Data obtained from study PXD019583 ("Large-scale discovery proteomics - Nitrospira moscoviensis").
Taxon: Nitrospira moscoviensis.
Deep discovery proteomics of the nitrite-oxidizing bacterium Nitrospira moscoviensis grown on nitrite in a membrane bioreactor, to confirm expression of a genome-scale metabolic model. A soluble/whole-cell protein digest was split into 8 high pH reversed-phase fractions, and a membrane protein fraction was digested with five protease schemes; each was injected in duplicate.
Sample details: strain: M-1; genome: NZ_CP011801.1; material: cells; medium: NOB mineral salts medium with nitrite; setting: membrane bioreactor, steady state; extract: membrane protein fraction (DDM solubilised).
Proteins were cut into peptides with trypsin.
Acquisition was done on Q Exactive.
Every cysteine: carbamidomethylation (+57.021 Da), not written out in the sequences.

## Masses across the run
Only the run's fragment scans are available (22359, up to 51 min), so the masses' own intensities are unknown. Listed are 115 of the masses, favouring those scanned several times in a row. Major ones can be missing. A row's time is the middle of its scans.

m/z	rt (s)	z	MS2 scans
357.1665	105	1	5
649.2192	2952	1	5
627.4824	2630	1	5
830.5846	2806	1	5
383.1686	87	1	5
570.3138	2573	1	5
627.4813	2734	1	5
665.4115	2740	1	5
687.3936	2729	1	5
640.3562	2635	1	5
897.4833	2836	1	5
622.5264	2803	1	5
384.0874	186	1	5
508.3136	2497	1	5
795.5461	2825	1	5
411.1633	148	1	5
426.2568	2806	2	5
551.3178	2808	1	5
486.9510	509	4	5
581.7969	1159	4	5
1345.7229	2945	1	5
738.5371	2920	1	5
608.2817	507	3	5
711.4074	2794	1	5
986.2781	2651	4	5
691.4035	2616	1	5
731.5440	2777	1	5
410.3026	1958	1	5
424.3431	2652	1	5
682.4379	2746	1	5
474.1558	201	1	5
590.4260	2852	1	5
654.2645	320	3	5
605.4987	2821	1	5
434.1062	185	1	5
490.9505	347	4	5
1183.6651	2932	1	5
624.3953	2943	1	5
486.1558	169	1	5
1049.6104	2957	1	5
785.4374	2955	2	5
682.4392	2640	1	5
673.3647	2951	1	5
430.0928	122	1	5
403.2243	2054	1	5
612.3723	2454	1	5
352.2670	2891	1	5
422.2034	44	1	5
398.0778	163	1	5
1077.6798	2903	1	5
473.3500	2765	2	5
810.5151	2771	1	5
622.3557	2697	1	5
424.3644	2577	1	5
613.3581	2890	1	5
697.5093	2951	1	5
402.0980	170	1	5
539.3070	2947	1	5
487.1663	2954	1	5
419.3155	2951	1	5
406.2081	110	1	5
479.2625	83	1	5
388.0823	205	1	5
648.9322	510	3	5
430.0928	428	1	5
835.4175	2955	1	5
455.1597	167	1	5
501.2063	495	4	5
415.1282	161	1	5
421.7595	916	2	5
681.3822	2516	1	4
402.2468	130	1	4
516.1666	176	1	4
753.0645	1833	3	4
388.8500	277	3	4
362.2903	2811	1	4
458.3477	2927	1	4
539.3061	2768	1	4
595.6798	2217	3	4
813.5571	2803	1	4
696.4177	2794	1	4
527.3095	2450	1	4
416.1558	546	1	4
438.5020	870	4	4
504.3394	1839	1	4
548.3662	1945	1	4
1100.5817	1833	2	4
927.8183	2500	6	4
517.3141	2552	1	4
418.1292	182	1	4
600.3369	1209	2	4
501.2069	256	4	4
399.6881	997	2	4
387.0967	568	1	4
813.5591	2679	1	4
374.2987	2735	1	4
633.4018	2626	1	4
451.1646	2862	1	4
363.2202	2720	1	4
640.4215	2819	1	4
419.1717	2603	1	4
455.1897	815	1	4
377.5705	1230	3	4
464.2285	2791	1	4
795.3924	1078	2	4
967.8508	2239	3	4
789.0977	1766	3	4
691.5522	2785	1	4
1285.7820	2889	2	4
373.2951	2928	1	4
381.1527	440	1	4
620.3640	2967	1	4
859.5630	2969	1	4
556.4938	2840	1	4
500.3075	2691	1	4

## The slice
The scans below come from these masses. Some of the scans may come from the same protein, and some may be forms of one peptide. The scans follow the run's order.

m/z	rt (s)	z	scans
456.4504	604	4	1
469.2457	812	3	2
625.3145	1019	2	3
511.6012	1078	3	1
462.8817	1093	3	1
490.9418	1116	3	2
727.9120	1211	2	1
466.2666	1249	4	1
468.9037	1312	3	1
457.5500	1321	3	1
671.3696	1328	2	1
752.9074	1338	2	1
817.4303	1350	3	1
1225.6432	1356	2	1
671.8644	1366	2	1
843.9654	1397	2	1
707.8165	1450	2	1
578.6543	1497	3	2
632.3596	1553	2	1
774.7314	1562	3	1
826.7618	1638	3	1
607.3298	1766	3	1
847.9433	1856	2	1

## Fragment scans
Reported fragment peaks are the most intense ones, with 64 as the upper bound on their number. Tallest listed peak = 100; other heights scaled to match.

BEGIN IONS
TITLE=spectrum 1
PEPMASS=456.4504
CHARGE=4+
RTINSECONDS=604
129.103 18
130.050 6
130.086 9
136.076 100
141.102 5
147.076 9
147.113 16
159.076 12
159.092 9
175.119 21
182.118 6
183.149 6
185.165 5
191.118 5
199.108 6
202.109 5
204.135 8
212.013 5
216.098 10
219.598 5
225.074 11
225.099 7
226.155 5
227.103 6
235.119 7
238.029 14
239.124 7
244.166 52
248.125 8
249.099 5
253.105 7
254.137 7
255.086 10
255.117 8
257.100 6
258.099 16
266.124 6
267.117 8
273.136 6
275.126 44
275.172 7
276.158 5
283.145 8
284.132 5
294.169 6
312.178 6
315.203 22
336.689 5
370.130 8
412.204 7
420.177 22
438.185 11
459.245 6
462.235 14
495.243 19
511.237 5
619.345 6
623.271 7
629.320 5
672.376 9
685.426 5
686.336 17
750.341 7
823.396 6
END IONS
Assignments: y1 +R at 175.119, y2 +H at 312.178, y3 +F at 459.245, y6 +GSM[Oxidation] at 750.341, b2 +HH at 275.126, b3 +Y at 438.185, b3++ at 219.598, b4++ +A at 255.117, b6 +GG at 623.271, y2-H2O at 294.169, y5-CH4SO at 629.320, y6-CH4SO at 686.336, y7-CH4SO at 823.396, b3-H2O at 420.177, immonium Y at 136.076
Peptide call: HHYAGGPESHGSM[Oxidation]FHR (prob. 99%)
Protein: Large ribosomal subunit protein uL3 (rplC, A0A0K2G9U3)

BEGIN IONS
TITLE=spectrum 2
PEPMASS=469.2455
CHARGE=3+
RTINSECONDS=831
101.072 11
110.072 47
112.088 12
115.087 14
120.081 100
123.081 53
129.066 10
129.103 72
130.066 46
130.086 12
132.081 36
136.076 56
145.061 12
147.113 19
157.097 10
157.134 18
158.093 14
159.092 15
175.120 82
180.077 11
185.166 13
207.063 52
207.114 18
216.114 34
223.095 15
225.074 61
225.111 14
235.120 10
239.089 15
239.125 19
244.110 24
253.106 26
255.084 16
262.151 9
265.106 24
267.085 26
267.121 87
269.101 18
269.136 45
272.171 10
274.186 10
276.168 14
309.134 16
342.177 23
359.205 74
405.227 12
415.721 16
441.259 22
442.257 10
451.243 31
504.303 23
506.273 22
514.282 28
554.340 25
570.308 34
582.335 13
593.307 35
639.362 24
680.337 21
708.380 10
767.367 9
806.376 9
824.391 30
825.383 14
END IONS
Assignments: y1 +R at 175.120, y2 +S at 262.151, y3 +P at 359.205, y4 +F at 506.273, y5 +S at 593.307, y6 +S at 680.337, y7 +S at 767.367, y8 +G at 824.391, b6 at 582.335, b7 +G at 639.362, y1-NH3 at 158.093, y3-NH3 at 342.177, y8-H2O at 806.376, b5-H2O at 451.243, b8-H2O at 708.380, a6 at 554.340, immonium R-NH3 at 112.088, immonium F at 120.081
Peptide call: RAPGSIGSSSFPSR (prob. 99%)
Protein: Large ribosomal subunit protein uL3 (rplC, A0A0K2G9U3)

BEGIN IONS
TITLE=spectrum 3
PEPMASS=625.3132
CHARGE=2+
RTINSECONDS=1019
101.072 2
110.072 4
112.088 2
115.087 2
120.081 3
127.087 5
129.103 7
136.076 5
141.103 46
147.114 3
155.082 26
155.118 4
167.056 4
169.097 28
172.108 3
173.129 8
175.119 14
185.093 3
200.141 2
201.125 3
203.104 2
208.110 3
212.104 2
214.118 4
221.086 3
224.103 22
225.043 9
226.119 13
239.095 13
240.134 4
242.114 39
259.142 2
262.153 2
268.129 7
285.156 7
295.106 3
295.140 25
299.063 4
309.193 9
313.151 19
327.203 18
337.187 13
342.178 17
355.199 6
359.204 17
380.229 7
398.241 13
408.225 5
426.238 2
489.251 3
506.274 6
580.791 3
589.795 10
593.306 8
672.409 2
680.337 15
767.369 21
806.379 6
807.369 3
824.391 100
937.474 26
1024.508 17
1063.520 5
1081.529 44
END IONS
Against scan 2, the neutral mass is about 156.10 Da lighter. Shared peaks include scan 2's y1, y2, y3, y4, y5, y6, y7 and y8. Moved by the same mass: scan 2's b6 to 426.238 (b5 here).
Assignments: y1 +R at 175.119, y2 +S at 262.153, y3 +P at 359.204, y4 +F at 506.274, y5 +S at 593.306, y6 +S at 680.337, y7 +S at 767.369, y8 +G at 824.391, y9 +I at 937.474, y10 +S at 1024.508, y11 +G at 1081.529, y12++ +P at 589.795, b2 +AP at 169.097, b3 +G at 226.119, b4 +S at 313.151, b5 +I at 426.238, y3-NH3 at 342.178, y4-NH3 at 489.251, y8-H2O at 806.379, y8-NH3 at 807.369, y11-H2O at 1063.520, y12-H2O++ at 580.791, b3-H2O at 208.110, b4-H2O at 295.140, b5-H2O at 408.225, a2 at 141.103, a4 at 285.156, a5 at 398.241, internal-PG-CO at 127.087, internal-PG at 155.082, internal-SI-CO at 173.129, internal-PS at 185.093, internal-SI at 201.125, internal-PGS-H2O at 224.103, internal-PGS at 242.114, internal-PGSI at 355.199, immonium R-NH3 at 112.088, immonium F at 120.081
Peptide call: APGSIGSSSFPSR (prob. 99%)
Protein: Large ribosomal subunit protein uL3 (rplC, A0A0K2G9U3)

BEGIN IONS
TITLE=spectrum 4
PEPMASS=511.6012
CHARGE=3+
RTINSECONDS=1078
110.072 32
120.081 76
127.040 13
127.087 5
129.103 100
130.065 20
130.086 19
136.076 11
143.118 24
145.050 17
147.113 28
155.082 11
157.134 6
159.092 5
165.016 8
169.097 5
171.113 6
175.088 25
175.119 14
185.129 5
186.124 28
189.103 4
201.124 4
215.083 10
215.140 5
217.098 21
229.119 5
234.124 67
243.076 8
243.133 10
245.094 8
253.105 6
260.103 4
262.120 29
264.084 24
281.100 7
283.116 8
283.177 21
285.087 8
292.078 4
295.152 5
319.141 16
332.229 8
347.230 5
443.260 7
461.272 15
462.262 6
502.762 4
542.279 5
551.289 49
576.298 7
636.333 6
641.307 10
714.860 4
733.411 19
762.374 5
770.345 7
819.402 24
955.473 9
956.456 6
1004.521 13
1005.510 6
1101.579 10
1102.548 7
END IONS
Assignments: y1 +K at 147.113, y3 +GK at 332.229, y4 +E at 461.272, y5 +D at 576.298, y6 +W at 762.374, y7 +G at 819.402, y9 +GK at 1004.521, y9++ at 502.762, y10 +P at 1101.579, y10++ at 551.289, b2 +NF at 262.120, b3 +G at 319.141, y1-H2O at 129.103, y1-NH3 at 130.086, y4-H2O at 443.260, y10-H2O++ at 542.279, b2-NH3 at 245.094, a2 at 234.124, internal-PG-CO at 127.087, internal-GL-CO at 143.118, internal-PG at 155.082, internal-GL at 171.113, internal-GK at 186.124, internal-PGK at 283.177, internal-PGKGWD at 641.307, immonium F at 120.081, immonium W at 159.092
Peptide call: NFGLPGKGWDEGKK (prob. 99%)
Protein: Putative Cytochrome c (NITMOv2_0731, A0A0K2G980)

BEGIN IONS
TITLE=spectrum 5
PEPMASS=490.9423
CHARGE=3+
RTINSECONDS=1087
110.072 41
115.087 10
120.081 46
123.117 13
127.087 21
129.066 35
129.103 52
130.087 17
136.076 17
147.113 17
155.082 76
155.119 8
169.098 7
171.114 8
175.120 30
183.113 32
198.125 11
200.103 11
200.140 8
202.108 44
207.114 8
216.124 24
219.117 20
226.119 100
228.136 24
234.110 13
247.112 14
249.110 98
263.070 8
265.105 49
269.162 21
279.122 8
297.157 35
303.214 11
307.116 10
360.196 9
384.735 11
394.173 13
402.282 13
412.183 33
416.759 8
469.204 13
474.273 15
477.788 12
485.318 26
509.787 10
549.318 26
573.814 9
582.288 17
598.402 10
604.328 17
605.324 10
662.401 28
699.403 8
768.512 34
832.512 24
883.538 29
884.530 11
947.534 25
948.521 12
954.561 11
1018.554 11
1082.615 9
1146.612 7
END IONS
Assignments: y1 +K at 147.113, y2 +R at 303.214, y3 +V at 402.282, y4 +M[Oxidation] at 549.318, y5 +I at 662.401, y7 +GL at 832.512, y7++ at 416.759, y8 +N[Deamidated] at 947.534, y8++ at 474.273, y9 +A at 1018.554, y9++ at 509.787, y11 +GA at 1146.612, y11++ at 573.814, b2 +GA at 129.066, b3 +V at 228.136, y1-H2O at 129.103, y1-NH3 at 130.087, y4-CH4SO at 485.318, y5-CH4SO at 598.402, y7-CH4SO at 768.512, y8-CH4SO at 883.538, y9-CH4SO++ at 477.788, a3 at 200.140, internal-GAA at 200.103, internal-PGA at 226.119, internal-PGAA at 297.157, internal-IM[Oxidation]V at 360.196, internal-PGAAN[Deamidated] at 412.183, internal-PGAAN[Deamidated]G at 469.204
Peptide call: GAVPGAAN[Deamidated]GLIM[Oxidation]VRK (prob. 99%)
Protein: Large ribosomal subunit protein uL3 (rplC, A0A0K2G9U3)

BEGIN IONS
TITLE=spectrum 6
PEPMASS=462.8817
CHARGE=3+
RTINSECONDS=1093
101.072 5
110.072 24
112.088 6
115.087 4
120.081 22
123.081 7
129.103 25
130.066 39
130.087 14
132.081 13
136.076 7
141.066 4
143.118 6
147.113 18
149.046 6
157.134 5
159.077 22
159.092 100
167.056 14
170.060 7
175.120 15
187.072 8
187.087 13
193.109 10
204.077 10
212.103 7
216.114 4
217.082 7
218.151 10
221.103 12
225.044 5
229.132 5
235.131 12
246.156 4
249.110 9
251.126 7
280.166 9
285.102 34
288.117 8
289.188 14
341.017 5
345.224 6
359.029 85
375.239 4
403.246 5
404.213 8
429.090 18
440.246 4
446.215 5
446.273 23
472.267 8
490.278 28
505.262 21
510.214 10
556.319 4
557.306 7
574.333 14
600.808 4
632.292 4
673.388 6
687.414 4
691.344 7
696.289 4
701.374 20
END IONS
Assignments: y1 +K at 147.113, y2 +A at 218.151, y3 +A at 289.188, y4 +D at 404.213, y5 +T at 505.262, y6 +W at 691.344, b2 +HM[Oxidation] at 285.102, b5 +PAG at 510.214, b6 +W at 696.289, y1-H2O at 129.103, y1-NH3 at 130.087, b2-CH4SO at 221.103, b5-CH4SO at 446.215, b6-CH4SO at 632.292, internal-TDA at 288.117, immonium H at 110.072, immonium W at 159.092
Peptide call: HM[Oxidation]PAGWWTDAAK (prob. 99%)
Protein: Putative Cytochrome c (NITMOv2_0731, A0A0K2G980)

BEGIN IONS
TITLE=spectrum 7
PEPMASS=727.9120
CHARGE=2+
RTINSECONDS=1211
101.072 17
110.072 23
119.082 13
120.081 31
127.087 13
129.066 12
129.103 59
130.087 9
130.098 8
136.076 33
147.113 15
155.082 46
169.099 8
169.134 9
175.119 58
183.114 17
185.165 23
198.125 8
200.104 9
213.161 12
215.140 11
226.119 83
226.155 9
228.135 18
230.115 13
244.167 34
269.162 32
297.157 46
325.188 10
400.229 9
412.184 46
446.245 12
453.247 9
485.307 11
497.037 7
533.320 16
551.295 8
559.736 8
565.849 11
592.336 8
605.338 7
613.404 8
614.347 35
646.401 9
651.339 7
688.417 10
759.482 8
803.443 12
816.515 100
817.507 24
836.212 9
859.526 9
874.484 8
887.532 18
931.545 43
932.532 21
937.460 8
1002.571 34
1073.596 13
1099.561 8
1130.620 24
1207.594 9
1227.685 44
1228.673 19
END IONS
Relative to scan 5, the neutral mass is about 16.00 Da lighter. Recurring here: that scan's b2, b3 and y1. Shifted by that mass: that scan's y4 to 533.320, y5 to 646.401, y7 to 816.515, y8 to 931.545, y9 to 1002.571.
Assignments: y1 +K at 147.113, y4 +MVR at 533.320, y5 +I at 646.401, y6 +L at 759.482, y7 +G at 816.515, y8 +N[Deamidated] at 931.545, y9 +A at 1002.571, y10 +A at 1073.596, y11 +G at 1130.620, y12 +P at 1227.685, y12++ at 614.347, b2 +GA at 129.066, b3 +V at 228.135, b4 +P at 325.188, b6 +GA at 453.247, y1-H2O at 129.103, y1-NH3 at 130.087, a2 at 101.072, internal-GAA at 200.104, internal-PGA at 226.119, internal-PGAA at 297.157, internal-PGAAN[Deamidated] at 412.184
Peptide call: GAVPGAAN[Deamidated]GLIMVRK (prob. 99%)
Protein: Large ribosomal subunit protein uL3 (rplC, A0A0K2G9U3)

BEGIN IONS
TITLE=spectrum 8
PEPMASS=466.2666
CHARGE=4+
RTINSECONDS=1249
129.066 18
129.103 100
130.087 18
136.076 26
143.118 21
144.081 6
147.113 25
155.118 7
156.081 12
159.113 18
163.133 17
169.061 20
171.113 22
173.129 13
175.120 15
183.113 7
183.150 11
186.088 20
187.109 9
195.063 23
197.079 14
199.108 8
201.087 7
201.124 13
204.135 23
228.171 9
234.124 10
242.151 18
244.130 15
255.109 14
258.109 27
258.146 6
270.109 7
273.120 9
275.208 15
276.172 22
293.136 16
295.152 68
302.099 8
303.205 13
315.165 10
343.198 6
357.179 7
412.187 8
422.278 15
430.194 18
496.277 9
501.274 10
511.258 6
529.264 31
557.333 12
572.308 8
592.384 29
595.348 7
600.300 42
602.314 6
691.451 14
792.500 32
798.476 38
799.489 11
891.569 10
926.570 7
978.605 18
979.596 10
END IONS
Assignments: y1 +K at 147.113, y2 +K at 275.208, y3 +F at 422.278, y5 +GI at 592.384, y6 +V at 691.451, y7 +T at 792.500, y8 +V at 891.569, y9 +S at 978.605, b2 +KD at 244.130, b4 +GE at 430.194, b5 +V at 529.264, b6 +A at 600.300, y1-H2O at 129.103, y1-NH3 at 130.087, b4-H2O at 412.187, a6 at 572.308, internal-GQS-H2O at 255.109, internal-TVG at 258.146, internal-GQS at 273.120, internal-DGE at 302.099, internal-QSV at 315.165, internal-GEVA at 357.179
Peptide call: KDGEVAVGQSVTVGIFKK (prob. 99%)
Protein: Large ribosomal subunit protein uL3 (rplC, A0A0K2G9U3)
Looks chimeric with: IGAEVKPGDILVGK (3+), giving b2 at 171.113, y2 at 204.135, b3 at 242.151, y3 at 303.205, y8 at 798.476, y9 at 926.570

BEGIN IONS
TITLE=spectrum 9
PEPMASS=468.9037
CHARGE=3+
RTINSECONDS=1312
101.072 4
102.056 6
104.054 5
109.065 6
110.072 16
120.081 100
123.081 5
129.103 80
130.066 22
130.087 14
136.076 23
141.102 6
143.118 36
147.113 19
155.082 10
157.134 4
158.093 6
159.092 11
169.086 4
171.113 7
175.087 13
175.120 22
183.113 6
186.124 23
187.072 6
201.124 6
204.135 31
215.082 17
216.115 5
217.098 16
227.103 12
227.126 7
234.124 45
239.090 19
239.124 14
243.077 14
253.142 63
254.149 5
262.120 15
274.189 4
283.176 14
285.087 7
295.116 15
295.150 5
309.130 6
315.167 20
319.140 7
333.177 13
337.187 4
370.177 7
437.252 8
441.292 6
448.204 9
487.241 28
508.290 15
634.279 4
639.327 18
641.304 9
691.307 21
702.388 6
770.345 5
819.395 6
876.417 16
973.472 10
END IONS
Compared with scan 4, the neutral mass is about 128.09 Da lighter. Shared peaks include that scan's b2, b3 and y1. Moved by the same mass: that scan's y3 to 204.135 (y2 here), y4 to 333.177 (y3 here), y5 to 448.204 (y4 here), y6 to 634.279 (y5 here), y7 to 691.307 (y6 here).
Assignments: y1 +K at 147.113, y2 +G at 204.135, y3 +E at 333.177, y4 +D at 448.204, y5 +W at 634.279, y6 +G at 691.307, y7 +K at 819.395, y8 +G at 876.417, y9 +P at 973.472, y9++ at 487.241, b2 +NF at 262.120, b3 +G at 319.140, y1-H2O at 129.103, y1-NH3 at 130.087, y2-H2O at 186.124, y3-H2O at 315.167, y5-NH3++ at 309.130, a2 at 234.124, internal-PGK at 283.176, internal-PGKGWD at 641.304, immonium E at 102.056, immonium F at 120.081, immonium W at 159.092
Peptide call: NFGLPGKGWDEGK (prob. 99%)
Protein: Putative Cytochrome c (NITMOv2_0731, A0A0K2G980)

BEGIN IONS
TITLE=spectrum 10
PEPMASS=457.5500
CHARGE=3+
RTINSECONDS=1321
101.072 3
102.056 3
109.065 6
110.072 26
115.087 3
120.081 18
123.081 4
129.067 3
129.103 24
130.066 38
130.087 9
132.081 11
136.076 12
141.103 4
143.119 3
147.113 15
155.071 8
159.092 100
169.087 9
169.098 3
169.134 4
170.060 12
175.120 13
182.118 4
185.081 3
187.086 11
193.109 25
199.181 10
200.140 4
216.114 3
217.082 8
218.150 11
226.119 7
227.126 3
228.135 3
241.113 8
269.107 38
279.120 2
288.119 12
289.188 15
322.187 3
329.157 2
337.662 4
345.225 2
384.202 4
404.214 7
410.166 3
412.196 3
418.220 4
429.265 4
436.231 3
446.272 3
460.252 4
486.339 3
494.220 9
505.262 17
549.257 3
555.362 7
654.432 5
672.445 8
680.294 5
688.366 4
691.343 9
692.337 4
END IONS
Against scan 6, the neutral mass is about 16.00 Da lighter. The peaks in common include scan 6's y1, y2, y3, y4, y5 and y6. Shifted by that mass: that scan's b2 to 269.107, b5 to 494.220, b6 to 680.294.
Assignments: y1 +K at 147.113, y2 +A at 218.150, y3 +A at 289.188, y4 +D at 404.214, y5 +T at 505.262, y6 +W at 691.343, b2 +HM at 269.107, b5 +PAG at 494.220, b6 +W at 680.294, y1-H2O at 129.103, y1-NH3 at 130.087, y2-H2O at 200.140, y6-NH3++ at 337.662, a2 at 241.113, internal-AG-CO at 101.072, internal-AG at 129.067, internal-PA-CO at 141.103, internal-PA at 169.098, internal-TD at 217.082, internal-PAG at 226.119, internal-TDA at 288.119, internal-PAGW at 412.196, immonium H at 110.072, immonium W at 159.092
Peptide call: HMPAGWWTDAAK (prob. 99%)
Protein: Putative Cytochrome c (NITMOv2_0731, A0A0K2G980)

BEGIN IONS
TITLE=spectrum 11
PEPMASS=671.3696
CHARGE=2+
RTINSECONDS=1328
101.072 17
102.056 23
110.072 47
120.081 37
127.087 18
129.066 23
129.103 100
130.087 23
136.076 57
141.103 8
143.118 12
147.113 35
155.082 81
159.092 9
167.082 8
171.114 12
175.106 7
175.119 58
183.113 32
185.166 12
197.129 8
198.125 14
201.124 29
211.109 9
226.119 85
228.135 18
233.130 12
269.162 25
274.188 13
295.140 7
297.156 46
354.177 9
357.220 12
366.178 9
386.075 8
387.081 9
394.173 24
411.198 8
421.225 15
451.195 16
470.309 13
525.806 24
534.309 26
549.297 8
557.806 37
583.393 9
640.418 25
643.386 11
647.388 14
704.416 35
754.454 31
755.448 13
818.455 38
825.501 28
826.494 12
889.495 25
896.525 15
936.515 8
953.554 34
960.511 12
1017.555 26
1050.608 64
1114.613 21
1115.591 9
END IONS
Compared with scan 5, the neutral mass is about 129.08 Da lighter. Shared peaks include that scan's b2 and b3. Shifted by that mass: scan 5's y8 to 818.455 (y7 here).
Assignments: y1 +R at 175.119, y2 +V at 274.188, y3 +M[Oxidation] at 421.225, y4 +I at 534.309, y5 +L at 647.388, y6 +G at 704.416, y7 +N at 818.455, y8 +A at 889.495, y10 +GA at 1017.555, y11 +P at 1114.613, y11++ at 557.806, b2 +GA at 129.066, b3 +V at 228.135, y4-CH4SO at 470.309, y5-CH4SO at 583.393, y6-CH4SO at 640.418, y7-CH4SO at 754.454, y8-CH4SO at 825.501, y10-CH4SO at 953.554, y11-CH4SO at 1050.608, y11-CH4SO++ at 525.806, y11-NH3++ at 549.297, a2 at 101.072, internal-PGA at 226.119, internal-PGAA at 297.156, internal-PGAAN at 411.198
Peptide call: GAVPGAANGLIM[Oxidation]VR (prob. 99%)
Protein: Large ribosomal subunit protein uL3 (rplC, A0A0K2G9U3)

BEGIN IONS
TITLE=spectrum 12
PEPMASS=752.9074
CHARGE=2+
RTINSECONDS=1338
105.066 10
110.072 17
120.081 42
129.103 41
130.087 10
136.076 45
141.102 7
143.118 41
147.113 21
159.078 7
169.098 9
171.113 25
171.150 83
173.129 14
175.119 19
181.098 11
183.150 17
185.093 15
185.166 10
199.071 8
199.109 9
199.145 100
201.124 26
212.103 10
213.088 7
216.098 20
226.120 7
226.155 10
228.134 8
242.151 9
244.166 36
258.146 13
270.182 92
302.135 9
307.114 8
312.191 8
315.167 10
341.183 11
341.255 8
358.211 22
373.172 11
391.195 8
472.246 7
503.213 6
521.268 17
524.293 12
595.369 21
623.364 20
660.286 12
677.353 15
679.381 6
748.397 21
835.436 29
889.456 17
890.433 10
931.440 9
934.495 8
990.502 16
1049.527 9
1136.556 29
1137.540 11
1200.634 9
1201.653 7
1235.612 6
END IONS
Assignments: y1 +K at 147.113, y2 +P at 244.166, y3 +N at 358.211, y4 +Y at 521.268, y7 +GGI at 748.397, y8 +S at 835.436, y9 +V at 934.495, y10 +D at 1049.527, y11 +S at 1136.556, y12 +V at 1235.612, b2 +VV at 199.145, b3 +A at 270.182, y1-H2O at 129.103, y1-NH3 at 130.087, y2-H2O at 226.155, y3-NH3 at 341.183, a2 at 171.150, internal-VA-CO at 143.118, internal-VA at 171.113, internal-NP at 212.103, internal-GGI at 228.134, internal-AVS at 258.146, internal-VSD at 302.135, internal-SGGI at 315.167, internal-AVSD at 373.172, internal-IYN at 391.195, immonium Y at 136.076
Peptide call: VVAVSDVSGGIYNPK (prob. 99%)
Protein: Glutamate dehydrogenase (gdhA, A0A0K2G876)

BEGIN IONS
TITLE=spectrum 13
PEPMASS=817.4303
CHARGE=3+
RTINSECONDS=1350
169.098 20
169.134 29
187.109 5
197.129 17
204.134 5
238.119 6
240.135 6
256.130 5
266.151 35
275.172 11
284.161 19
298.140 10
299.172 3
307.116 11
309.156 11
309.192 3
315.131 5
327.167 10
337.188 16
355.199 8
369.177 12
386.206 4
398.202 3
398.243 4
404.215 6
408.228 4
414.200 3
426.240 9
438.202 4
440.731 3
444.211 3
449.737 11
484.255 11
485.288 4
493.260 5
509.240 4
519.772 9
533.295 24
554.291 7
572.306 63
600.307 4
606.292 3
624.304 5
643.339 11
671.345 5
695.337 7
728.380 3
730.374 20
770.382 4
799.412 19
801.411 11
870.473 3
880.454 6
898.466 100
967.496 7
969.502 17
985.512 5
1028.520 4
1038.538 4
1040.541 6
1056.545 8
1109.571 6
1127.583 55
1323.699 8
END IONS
Assignments: y2 +GK at 204.134, y3 +A at 275.172, y4 +E at 404.215, y6 +PA at 572.306, y7 +A at 643.339, y8 +S at 730.374, y9 +A at 801.411, y11 +AP at 969.502, y12 +A at 1040.541, b4 at 485.288, b5 +D at 600.307, b6 +A at 671.345, b7 +G at 728.380, b8 +A at 799.412, b9++ +V at 449.737, b10 +S at 985.512, b10++ at 493.260, b11 +A at 1056.545, b12 +A at 1127.583, b14 +PV at 1323.699, y2-NH3 at 187.109, y4-H2O at 386.206, y6-H2O at 554.291, b9-H2O++ at 440.731, b10-H2O at 967.496, b10-H2O++ at 484.255, b11-H2O at 1038.538, b11-H2O++ at 519.772, b12-H2O at 1109.571, internal-AP at 169.098, internal-PV-CO at 169.134, internal-PV at 197.129, internal-PAS-H2O at 238.119, internal-AAP at 240.135, internal-PAS at 256.130, internal-PVS-H2O at 266.151, internal-PVS at 284.161, internal-PAE at 298.140, internal-AGAV at 299.172, internal-DAGA at 315.131, internal-SAAP at 327.167, internal-APVS at 355.199, internal-APAE at 369.177
Peptide call: KAWVDAGAVSAAPVSAAPASAPAEAGK (prob. 99%)
Protein: Putative Cytochrome c (NITMOv2_0731, A0A0K2G980)

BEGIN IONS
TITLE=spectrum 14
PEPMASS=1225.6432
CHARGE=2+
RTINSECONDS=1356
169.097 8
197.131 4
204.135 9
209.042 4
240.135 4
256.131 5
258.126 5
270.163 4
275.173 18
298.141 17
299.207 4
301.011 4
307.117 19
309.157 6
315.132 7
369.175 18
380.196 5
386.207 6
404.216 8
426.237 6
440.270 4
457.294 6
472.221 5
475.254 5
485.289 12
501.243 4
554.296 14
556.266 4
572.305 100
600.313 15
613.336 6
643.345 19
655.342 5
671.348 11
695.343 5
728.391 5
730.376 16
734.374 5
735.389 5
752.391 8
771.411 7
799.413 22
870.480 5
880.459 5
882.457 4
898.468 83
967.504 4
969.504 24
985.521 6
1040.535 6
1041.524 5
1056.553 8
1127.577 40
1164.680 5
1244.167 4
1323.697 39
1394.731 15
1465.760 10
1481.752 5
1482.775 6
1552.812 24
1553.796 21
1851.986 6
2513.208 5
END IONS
Same neutral mass as scan 13, in a different charge state and at about the same time. Shared peaks include that scan's y2, y3, y4, y6, y7, y8, y11 and y12.
Assignments: y2 +GK at 204.135, y3 +A at 275.173, y4 +E at 404.216, y5 +A at 475.254, y6 +P at 572.305, y7 +A at 643.345, y8 +S at 730.376, y11 +APA at 969.504, y12 +A at 1040.535, y16 at 1394.731, y17 +A at 1465.760, b4 at 485.289, b5 +D at 600.313, b6 +A at 671.348, b8 +GA at 799.413, b9 +V at 898.468, b10 +S at 985.521, b11 +A at 1056.553, b12 +A at 1127.577, b14 +PV at 1323.697, b16 +SA at 1481.752, b17 +A at 1552.812, y4-H2O at 386.207, y6-H2O at 554.296, b9-H2O at 880.459, b10-H2O at 967.504, a4 at 457.294, a9 at 870.480, internal-AP at 169.097, internal-PV at 197.131, internal-AAP at 240.135, internal-PAS at 256.131, internal-AW at 258.126, internal-PAE at 298.141, internal-DAGA at 315.132, internal-APAE at 369.175, internal-PVSAA at 426.237, internal-AWVD at 472.221
Peptide call: KAWVDAGAVSAAPVSAAPASAPAEAGK (prob. 99%)
Protein: Putative Cytochrome c (NITMOv2_0731, A0A0K2G980)

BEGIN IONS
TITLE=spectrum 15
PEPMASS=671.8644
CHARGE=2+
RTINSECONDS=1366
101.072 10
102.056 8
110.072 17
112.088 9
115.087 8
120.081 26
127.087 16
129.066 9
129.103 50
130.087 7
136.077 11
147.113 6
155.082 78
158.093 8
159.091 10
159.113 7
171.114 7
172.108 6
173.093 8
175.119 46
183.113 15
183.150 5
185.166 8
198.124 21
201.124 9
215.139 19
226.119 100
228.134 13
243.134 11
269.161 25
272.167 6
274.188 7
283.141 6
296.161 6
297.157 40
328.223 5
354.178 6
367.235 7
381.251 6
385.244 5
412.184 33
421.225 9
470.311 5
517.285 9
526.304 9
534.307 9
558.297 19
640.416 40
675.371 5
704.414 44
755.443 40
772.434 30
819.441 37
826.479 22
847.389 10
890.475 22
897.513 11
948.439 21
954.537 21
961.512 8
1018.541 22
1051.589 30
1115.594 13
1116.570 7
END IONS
Relative to scan 11, this peptide measures about 0.99 Da heavier. Shared peaks include that scan's b2, b3, y1, y2, y3, y4 and y6. Shifted by that mass, divided by the ion's charge: scan 11's y7 to 819.441, y8 to 890.475, y10 to 1018.541, y11 to 1115.594, y11++ to 558.297.
Assignments: y1 +R at 175.119, y2 +V at 274.188, y3 +M[Oxidation] at 421.225, y4 +I at 534.307, y6 +GL at 704.414, y7 +N[Deamidated] at 819.441, y8 +A at 890.475, y9 +A at 961.512, y10 +G at 1018.541, y11 +P at 1115.594, y11++ at 558.297, b2 +GA at 129.066, b3 +V at 228.134, y1-NH3 at 158.093, y4-CH4SO at 470.311, y4-NH3 at 517.285, y6-CH4SO at 640.416, y7-CH4SO at 755.443, y8-CH4SO at 826.479, y9-CH4SO at 897.513, y10-CH4SO at 954.537, y11-CH4SO at 1051.589, a2 at 101.072, internal-PGA at 226.119, internal-PGAA at 297.157, internal-PGAAN[Deamidated] at 412.184, immonium R-NH3 at 112.088
Peptide call: GAVPGAAN[Deamidated]GLIM[Oxidation]VR (prob. 99%)
Protein: Large ribosomal subunit protein uL3 (rplC, A0A0K2G9U3)

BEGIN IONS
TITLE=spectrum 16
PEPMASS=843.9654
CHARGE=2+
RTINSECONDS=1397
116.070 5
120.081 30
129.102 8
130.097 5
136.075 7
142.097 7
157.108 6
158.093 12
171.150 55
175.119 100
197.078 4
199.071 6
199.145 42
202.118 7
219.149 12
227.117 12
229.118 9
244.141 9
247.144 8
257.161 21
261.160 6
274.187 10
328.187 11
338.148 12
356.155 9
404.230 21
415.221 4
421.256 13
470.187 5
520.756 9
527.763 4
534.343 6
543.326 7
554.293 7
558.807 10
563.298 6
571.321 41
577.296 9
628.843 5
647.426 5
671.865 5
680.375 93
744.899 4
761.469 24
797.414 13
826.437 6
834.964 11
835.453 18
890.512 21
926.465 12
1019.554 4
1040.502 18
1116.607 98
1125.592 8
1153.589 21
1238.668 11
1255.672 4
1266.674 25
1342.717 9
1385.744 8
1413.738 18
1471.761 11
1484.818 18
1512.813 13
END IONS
Assignments: y1 +R at 175.119, y2 +V at 274.187, y3 +F at 421.256, y4 +L at 534.343, y5 +L at 647.426, y6 +N at 761.469, y7 +E at 890.512, y8 +E at 1019.554, y9 +P at 1116.607, y9++ at 558.807, y11++ +SR at 680.375, y12++ +E at 744.899, b2 +VV at 199.145, b3 +E at 328.187, b4 +S at 415.221, b5 +R at 571.321, b7 +PE at 797.414, b8 +E at 926.465, b9 +N at 1040.502, b9++ at 520.756, b10 +L at 1153.589, b10++ at 577.296, b11 +L at 1266.674, b12 +F at 1413.738, b13 +V at 1512.813, y1-H2O at 157.108, y1-NH3 at 158.093, y2-NH3 at 257.161, y3-NH3 at 404.230, y10-NH3 at 1255.672, y11-NH3 at 1342.717, y11-NH3++ at 671.865, y12-NH3 at 1471.761, b5-NH3 at 554.293, a2 at 171.150, a5 at 543.326, a10 at 1125.592, a12 at 1385.744, a13 at 1484.818, precursor-H2O++ at 834.964, precursor-NH3++ at 835.453, internal-FV-CO at 219.149, internal-VE at 229.118, internal-SR at 244.141, internal-FV at 247.144, internal-LF at 261.160, internal-PEEN at 470.187, immonium F at 120.081
Peptide call: VVESRPEENLLFVR (prob. 99%)
Protein: Large ribosomal subunit protein uL3 (rplC, A0A0K2G9U3)

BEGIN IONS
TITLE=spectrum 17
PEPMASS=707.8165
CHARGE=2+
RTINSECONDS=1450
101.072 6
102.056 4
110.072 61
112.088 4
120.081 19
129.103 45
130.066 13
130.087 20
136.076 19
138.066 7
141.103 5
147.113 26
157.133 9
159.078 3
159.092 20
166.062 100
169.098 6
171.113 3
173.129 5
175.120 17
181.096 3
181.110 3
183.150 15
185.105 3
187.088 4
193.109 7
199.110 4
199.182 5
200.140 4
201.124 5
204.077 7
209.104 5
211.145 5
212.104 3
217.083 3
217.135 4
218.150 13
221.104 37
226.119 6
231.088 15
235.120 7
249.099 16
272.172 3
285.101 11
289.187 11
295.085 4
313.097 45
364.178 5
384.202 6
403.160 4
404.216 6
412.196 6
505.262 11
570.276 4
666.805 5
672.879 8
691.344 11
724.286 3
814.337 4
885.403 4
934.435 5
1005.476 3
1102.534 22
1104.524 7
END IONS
Relative to scan 6, the neutral mass is about 28.00 Da heavier. Recurring here: that scan's y1, y2, y3, y4, y5 and y6. Moved by the same mass: that scan's b2 to 313.097, b6 to 724.286.
Assignments: y1 +K at 147.113, y2 +A at 218.150, y3 +A at 289.187, y4 +D at 404.216, y5 +T at 505.262, y6 +W at 691.344, y8 +GW at 934.435, y9 +A at 1005.476, y10 +P at 1102.534, b1 +[Formyl]-H at 166.062, b2 +M[Oxidation] at 313.097, b6 at 724.286, y1-H2O at 129.103, y1-NH3 at 130.087, y2-H2O at 200.140, y2-NH3 at 201.124, b2-CH4SO at 249.099, b2-H2O at 295.085, a1 at 138.066, a2 at 285.101, internal-PA-CO at 141.103, internal-PA at 169.098, internal-TD at 217.083, internal-PAG at 226.119, internal-WTD at 403.160, internal-PAGW at 412.196, immonium H at 110.072, immonium W at 159.092
Peptide call: [Formyl]-HM[Oxidation]PAGWWTDAAK (prob. 90%)
Protein: Putative Cytochrome c (NITMOv2_0731, A0A0K2G980)

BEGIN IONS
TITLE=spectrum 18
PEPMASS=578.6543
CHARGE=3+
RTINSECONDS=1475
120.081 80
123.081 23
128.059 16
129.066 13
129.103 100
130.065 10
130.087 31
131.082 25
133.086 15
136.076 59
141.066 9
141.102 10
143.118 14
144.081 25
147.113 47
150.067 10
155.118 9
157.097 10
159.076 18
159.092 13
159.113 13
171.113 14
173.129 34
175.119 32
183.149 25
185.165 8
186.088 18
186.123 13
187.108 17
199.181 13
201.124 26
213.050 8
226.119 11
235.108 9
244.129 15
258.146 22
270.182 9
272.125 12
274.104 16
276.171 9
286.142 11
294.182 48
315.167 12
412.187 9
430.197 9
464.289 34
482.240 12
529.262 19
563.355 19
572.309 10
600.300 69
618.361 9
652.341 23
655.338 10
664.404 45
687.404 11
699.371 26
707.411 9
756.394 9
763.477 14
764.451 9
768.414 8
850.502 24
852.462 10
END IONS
Relative to scan 8, this peptide measures about 128.10 Da lighter. Shared peaks include scan 8's b2, b4, b5, b6 and y1. Moved by the same mass: that scan's y3 to 294.182 (y2 here), y5 to 464.289 (y4 here), y6 to 563.355 (y5 here), y7 to 664.404 (y6 here), y8 to 763.477 (y7 here).
Assignments: y1 +K at 147.113, y2 +F at 294.182, y4 +GI at 464.289, y5 +V at 563.355, y6 +T at 664.404, y7 +V at 763.477, y8 +S at 850.502, b2 +KD at 244.129, b4 +GE at 430.197, b5 +V at 529.262, b6 +A at 600.300, b7 +V at 699.371, b8 +G at 756.394, y1-H2O at 129.103, y1-NH3 at 130.087, y2-H2O at 276.171, b2-H2O at 226.119, b4-H2O at 412.187, b14-H2O++ at 655.338, a6 at 572.309, internal-TVG at 258.146, internal-VAV at 270.182, internal-GEV at 286.142, internal-QSV at 315.167, immonium F at 120.081
Peptide call: KDGEVAVGQSVTVGIFK (prob. 99%)
Protein: Large ribosomal subunit protein uL3 (rplC, A0A0K2G9U3)

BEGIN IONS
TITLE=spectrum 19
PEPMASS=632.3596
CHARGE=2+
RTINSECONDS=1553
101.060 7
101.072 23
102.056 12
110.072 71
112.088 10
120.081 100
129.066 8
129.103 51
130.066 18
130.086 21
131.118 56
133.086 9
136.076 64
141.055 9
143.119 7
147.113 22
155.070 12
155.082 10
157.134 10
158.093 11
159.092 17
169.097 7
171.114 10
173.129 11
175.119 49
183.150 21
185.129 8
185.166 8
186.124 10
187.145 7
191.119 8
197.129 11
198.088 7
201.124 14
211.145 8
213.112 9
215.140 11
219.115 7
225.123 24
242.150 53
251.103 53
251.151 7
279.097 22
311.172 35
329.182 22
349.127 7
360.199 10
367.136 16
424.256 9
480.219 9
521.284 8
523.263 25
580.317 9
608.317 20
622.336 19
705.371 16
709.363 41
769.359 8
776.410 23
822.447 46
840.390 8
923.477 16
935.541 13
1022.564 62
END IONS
Assignments: y1 +R at 175.119, y4 +AFQ at 521.284, y5 +S at 608.317, y6 +T at 709.363, y7 +I at 822.447, y8 +I at 935.541, y9 +S at 1022.564, b2 +LQ at 242.150, b3 +S at 329.182, y1-NH3 at 158.093, b2-NH3 at 225.123, b3-H2O at 311.172, b4-H2O at 424.256, immonium Q at 101.072, immonium R-NH3 at 112.088, immonium F at 120.081
Peptide call: LQSIITSAFQR (prob. 99%)
Protein: Glutamate dehydrogenase (gdhA, A0A0K2G876)

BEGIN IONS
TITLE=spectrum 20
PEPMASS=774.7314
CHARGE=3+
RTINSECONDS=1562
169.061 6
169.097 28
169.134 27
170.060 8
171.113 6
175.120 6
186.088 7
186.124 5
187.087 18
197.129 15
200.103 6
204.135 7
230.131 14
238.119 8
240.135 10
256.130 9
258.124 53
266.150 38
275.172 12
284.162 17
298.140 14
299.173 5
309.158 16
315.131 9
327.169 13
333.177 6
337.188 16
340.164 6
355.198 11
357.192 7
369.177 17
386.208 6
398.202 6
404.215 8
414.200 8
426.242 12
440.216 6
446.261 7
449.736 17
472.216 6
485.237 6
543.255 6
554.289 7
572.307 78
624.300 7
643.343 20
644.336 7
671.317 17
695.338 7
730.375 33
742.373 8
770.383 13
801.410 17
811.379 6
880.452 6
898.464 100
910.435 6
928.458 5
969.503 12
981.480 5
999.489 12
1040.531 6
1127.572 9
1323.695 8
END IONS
Compared with scan 13, the neutral mass is about 128.10 Da lighter. Recurring here: scan 13's y3, y4, y6, y7, y8, y9, y11 and y12. Shifted by that mass: that scan's b4 to 357.192 (b3 here), b5 to 472.216 (b4 here), b6 to 543.255 (b5 here), b8 to 671.317 (b7 here), b11 to 928.458 (b10 here).
Assignments: y2 +GK at 204.135, y3 +A at 275.172, y4 +E at 404.215, y6 +PA at 572.307, y7 +A at 643.343, y8 +S at 730.375, y9 +A at 801.410, y10 +P at 898.464, y10++ at 449.736, y11 +A at 969.503, y12 +A at 1040.531, y13 +S at 1127.572, y15 +PV at 1323.695, b2 +AW at 258.124, b3 +V at 357.192, b4 +D at 472.216, b5 +A at 543.255, b7 +GA at 671.317, b8 +V at 770.383, b10 +SA at 928.458, b11 +A at 999.489, y2-H2O at 186.124, y4-H2O at 386.208, y6-H2O at 554.289, y10-H2O at 880.452, b11-H2O at 981.480, a2 at 230.131, internal-AP at 169.097, internal-PV-CO at 169.134, internal-AV at 171.113, internal-PV at 197.129, internal-AGA at 200.103, internal-PAS-H2O at 238.119, internal-AAP at 240.135, internal-PAS at 256.130, internal-PVS-H2O at 266.150, internal-PVS at 284.162, internal-PAE at 298.140, internal-AGAV at 299.173, internal-DAGA at 315.131, internal-SAAP at 327.169, internal-APVS at 355.198, internal-APAE at 369.177
Peptide call: AWVDAGAVSAAPVSAAPASAPAEAGK (prob. 99%)
Protein: Putative Cytochrome c (NITMOv2_0731, A0A0K2G980)

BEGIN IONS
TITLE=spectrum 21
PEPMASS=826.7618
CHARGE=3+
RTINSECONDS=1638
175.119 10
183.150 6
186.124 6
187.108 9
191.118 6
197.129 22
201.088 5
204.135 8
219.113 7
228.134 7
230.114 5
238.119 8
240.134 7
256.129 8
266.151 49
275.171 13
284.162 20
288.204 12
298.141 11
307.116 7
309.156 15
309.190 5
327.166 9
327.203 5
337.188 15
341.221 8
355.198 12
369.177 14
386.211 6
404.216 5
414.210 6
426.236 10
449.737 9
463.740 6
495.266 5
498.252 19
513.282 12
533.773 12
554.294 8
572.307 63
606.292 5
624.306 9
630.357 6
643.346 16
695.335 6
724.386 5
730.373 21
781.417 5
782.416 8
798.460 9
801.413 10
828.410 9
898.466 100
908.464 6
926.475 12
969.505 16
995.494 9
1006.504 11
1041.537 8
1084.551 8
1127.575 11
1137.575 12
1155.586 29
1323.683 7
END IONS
Compared with scan 14, the neutral mass is about 27.99 Da heavier. The peaks in common include scan 14's y2, y3, y4, y6, y7, y8 and y11. Shifted by that mass: scan 14's b4 to 513.282, b9 to 926.475, b11 to 1084.551, b12 to 1155.586.
Assignments: y2 +GK at 204.135, y3 +A at 275.171, y4 +E at 404.216, y6 +PA at 572.307, y7 +A at 643.346, y8 +S at 730.373, y9 +A at 801.413, y10 +P at 898.466, y10++ at 449.737, y11 +A at 969.505, y13 +SA at 1127.575, y15 +PV at 1323.683, b2 +[Formyl]-KA at 228.134, b3 +W at 414.210, b4 +V at 513.282, b9 at 926.475, b9++ at 463.740, b11 +SA at 1084.551, b12 +A at 1155.586, y2-H2O at 186.124, y2-NH3 at 187.108, y6-H2O at 554.294, y17-H2O++ at 724.386, b4-H2O at 495.266, b9-H2O at 908.464, b10-H2O at 995.494, b10-H2O++ at 498.252, b11-H2O++ at 533.773, b12-H2O at 1137.575, internal-PV at 197.129, internal-AE at 201.088, internal-SAA at 230.114, internal-PAS-H2O at 238.119, internal-AAP at 240.134, internal-PAS at 256.129, internal-PVS-H2O at 266.151, internal-PVS at 284.162, internal-PAE at 298.141, internal-SAAP at 327.166, internal-APVS at 355.198, internal-APAE at 369.177, internal-PVSAA at 426.236
Peptide call: [Formyl]-KAWVDAGAVSAAPVSAAPASAPAEAGK (prob. 80%)
Protein: Putative Cytochrome c (NITMOv2_0731, A0A0K2G980), if the peptide is right

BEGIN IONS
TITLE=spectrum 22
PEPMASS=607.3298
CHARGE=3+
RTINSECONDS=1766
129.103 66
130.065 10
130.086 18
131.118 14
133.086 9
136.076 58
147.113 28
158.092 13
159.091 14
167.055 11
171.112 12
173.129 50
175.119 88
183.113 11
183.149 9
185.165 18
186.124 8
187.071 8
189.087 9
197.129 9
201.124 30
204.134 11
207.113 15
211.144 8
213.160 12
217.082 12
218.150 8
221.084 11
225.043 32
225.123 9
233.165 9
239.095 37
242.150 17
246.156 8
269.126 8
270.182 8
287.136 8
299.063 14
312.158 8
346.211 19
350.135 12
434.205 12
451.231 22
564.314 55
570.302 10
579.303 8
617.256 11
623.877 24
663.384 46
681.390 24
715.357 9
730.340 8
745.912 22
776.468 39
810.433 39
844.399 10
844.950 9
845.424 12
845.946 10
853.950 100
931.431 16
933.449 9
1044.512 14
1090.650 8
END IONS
Assignments: y1 +R at 175.119, y3 +FE at 451.231, y4 +L at 564.314, y5 +V at 663.384, y6 +L at 776.468, y8 +WK at 1090.650, y9++ +R at 623.877, y10++ +D at 681.390, y11++ +E at 745.912, y12++ +E at 810.433, y13++ +S at 853.950, b2 +LS at 201.124, b6 at 730.340, b8 +WK at 1044.512, b9++ +L at 579.303, y1-NH3 at 158.092, y2-NH3 at 287.136, y3-NH3 at 434.205, y13-H2O++ at 844.950, b2-H2O at 183.113, b3-H2O at 312.158, b9-H2O++ at 570.302, a2 at 173.129, internal-LV-CO at 185.165, internal-SE-CO at 189.087, internal-LV at 213.160, internal-SE at 217.082, immonium W at 159.091
Peptide call: LSEEDRWKLVLFER (prob. 99%)
Protein: Putative Cytochrome c (NITMOv2_0731, A0A0K2G980)

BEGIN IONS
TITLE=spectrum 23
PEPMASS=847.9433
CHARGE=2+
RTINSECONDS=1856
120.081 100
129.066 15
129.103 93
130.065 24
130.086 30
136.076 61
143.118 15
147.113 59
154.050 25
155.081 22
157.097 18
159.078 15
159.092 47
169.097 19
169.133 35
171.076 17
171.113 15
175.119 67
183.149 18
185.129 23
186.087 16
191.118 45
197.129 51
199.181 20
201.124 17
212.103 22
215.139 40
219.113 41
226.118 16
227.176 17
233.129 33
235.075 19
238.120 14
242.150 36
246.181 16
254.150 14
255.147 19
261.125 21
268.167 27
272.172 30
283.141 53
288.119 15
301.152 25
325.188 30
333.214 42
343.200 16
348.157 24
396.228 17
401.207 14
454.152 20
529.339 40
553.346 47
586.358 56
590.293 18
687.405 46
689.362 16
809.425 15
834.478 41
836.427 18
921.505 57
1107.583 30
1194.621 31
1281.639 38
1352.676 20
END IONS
Assignments: y1 +K at 147.113, y2 +V at 246.181, y3 +S at 333.214, y5 +PV at 529.339, y6 +G at 586.358, y7 +T at 687.405, y8 +F at 834.478, y9 +S at 921.505, y10 +W at 1107.583, y11 +S at 1194.621, y12 +S at 1281.639, y13 +A at 1352.676, b2 +GA at 129.066, b3 +L at 242.150, b4 +T at 343.200, y1-H2O at 129.103, y1-NH3 at 130.086, b4-H2O at 325.188, b5-H2O at 396.228, internal-GPV at 254.150, immonium F at 120.081, immonium W at 159.092
Peptide call: GALTASSWSFTGPVSVK (prob. 99%)
Protein: Type II secretion system protein GspN (NITMOv2_2112, A0A0K2GCE7)

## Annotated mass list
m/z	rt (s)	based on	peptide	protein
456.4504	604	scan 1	HHYAGGPESHGSM[Oxidation]FHR	rplC
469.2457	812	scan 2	RAPGSIGSSSFPSR	rplC
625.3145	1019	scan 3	APGSIGSSSFPSR	rplC
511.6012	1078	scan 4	NFGLPGKGWDEGKK	Putative Cytochrome c (A0A0K2G980)
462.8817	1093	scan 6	HM[Oxidation]PAGWWTDAAK	Putative Cytochrome c (A0A0K2G980)
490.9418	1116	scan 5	GAVPGAAN[Deamidated]GLIM[Oxidation]VRK	rplC
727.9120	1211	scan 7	GAVPGAAN[Deamidated]GLIMVRK	rplC
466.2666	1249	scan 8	KDGEVAVGQSVTVGIFKK	rplC
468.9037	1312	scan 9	NFGLPGKGWDEGK	Putative Cytochrome c (A0A0K2G980)
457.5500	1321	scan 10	HMPAGWWTDAAK	Putative Cytochrome c (A0A0K2G980)
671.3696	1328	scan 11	GAVPGAANGLIM[Oxidation]VR	rplC
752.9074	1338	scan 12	VVAVSDVSGGIYNPK	gdhA
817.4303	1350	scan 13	KAWVDAGAVSAAPVSAAPASAPAEAGK	Putative Cytochrome c (A0A0K2G980)
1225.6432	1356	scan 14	KAWVDAGAVSAAPVSAAPASAPAEAGK	Putative Cytochrome c (A0A0K2G980)
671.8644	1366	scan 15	GAVPGAAN[Deamidated]GLIM[Oxidation]VR	rplC
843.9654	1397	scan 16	VVESRPEENLLFVR	rplC
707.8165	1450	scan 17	[Formyl]-HM[Oxidation]PAGWWTDAAK	Putative Cytochrome c (A0A0K2G980)
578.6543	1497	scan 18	KDGEVAVGQSVTVGIFK	rplC
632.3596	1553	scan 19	LQSIITSAFQR	gdhA
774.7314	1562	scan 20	AWVDAGAVSAAPVSAAPASAPAEAGK	Putative Cytochrome c (A0A0K2G980)
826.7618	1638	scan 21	[Formyl]-KAWVDAGAVSAAPVSAAPASAPAEAGK (uncertain)	Putative Cytochrome c (A0A0K2G980), if the peptide is right
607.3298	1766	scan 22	LSEEDRWKLVLFER	Putative Cytochrome c (A0A0K2G980)
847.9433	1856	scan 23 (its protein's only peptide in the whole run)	GALTASSWSFTGPVSVK	Type II secretion system protein GspN (A0A0K2GCE7) (rests on one peptide)

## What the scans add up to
- Scans 1, 2, 3, 5, 7, 8, 11, 15, 16 and 18: 8 peptides of Large ribosomal subunit protein uL3 (rplC, A0A0K2G9U3). These scans cover residues 84-101, 123-151 and 174-202 of its 206 residues.
- Scans 4, 6, 9, 10, 13, 14, 17, 20 and 22: 6 peptides of Putative Cytochrome c (NITMOv2_0731, A0A0K2G980). These scans cover residues 48-59 and 129-182 of its 182 residues. Scan 21 may belong here too.
- Scans 12 and 19: 2 peptides of Glutamate dehydrogenase (gdhA, A0A0K2G876). These scans cover residues 238-252 and 373-383 of its 418 residues.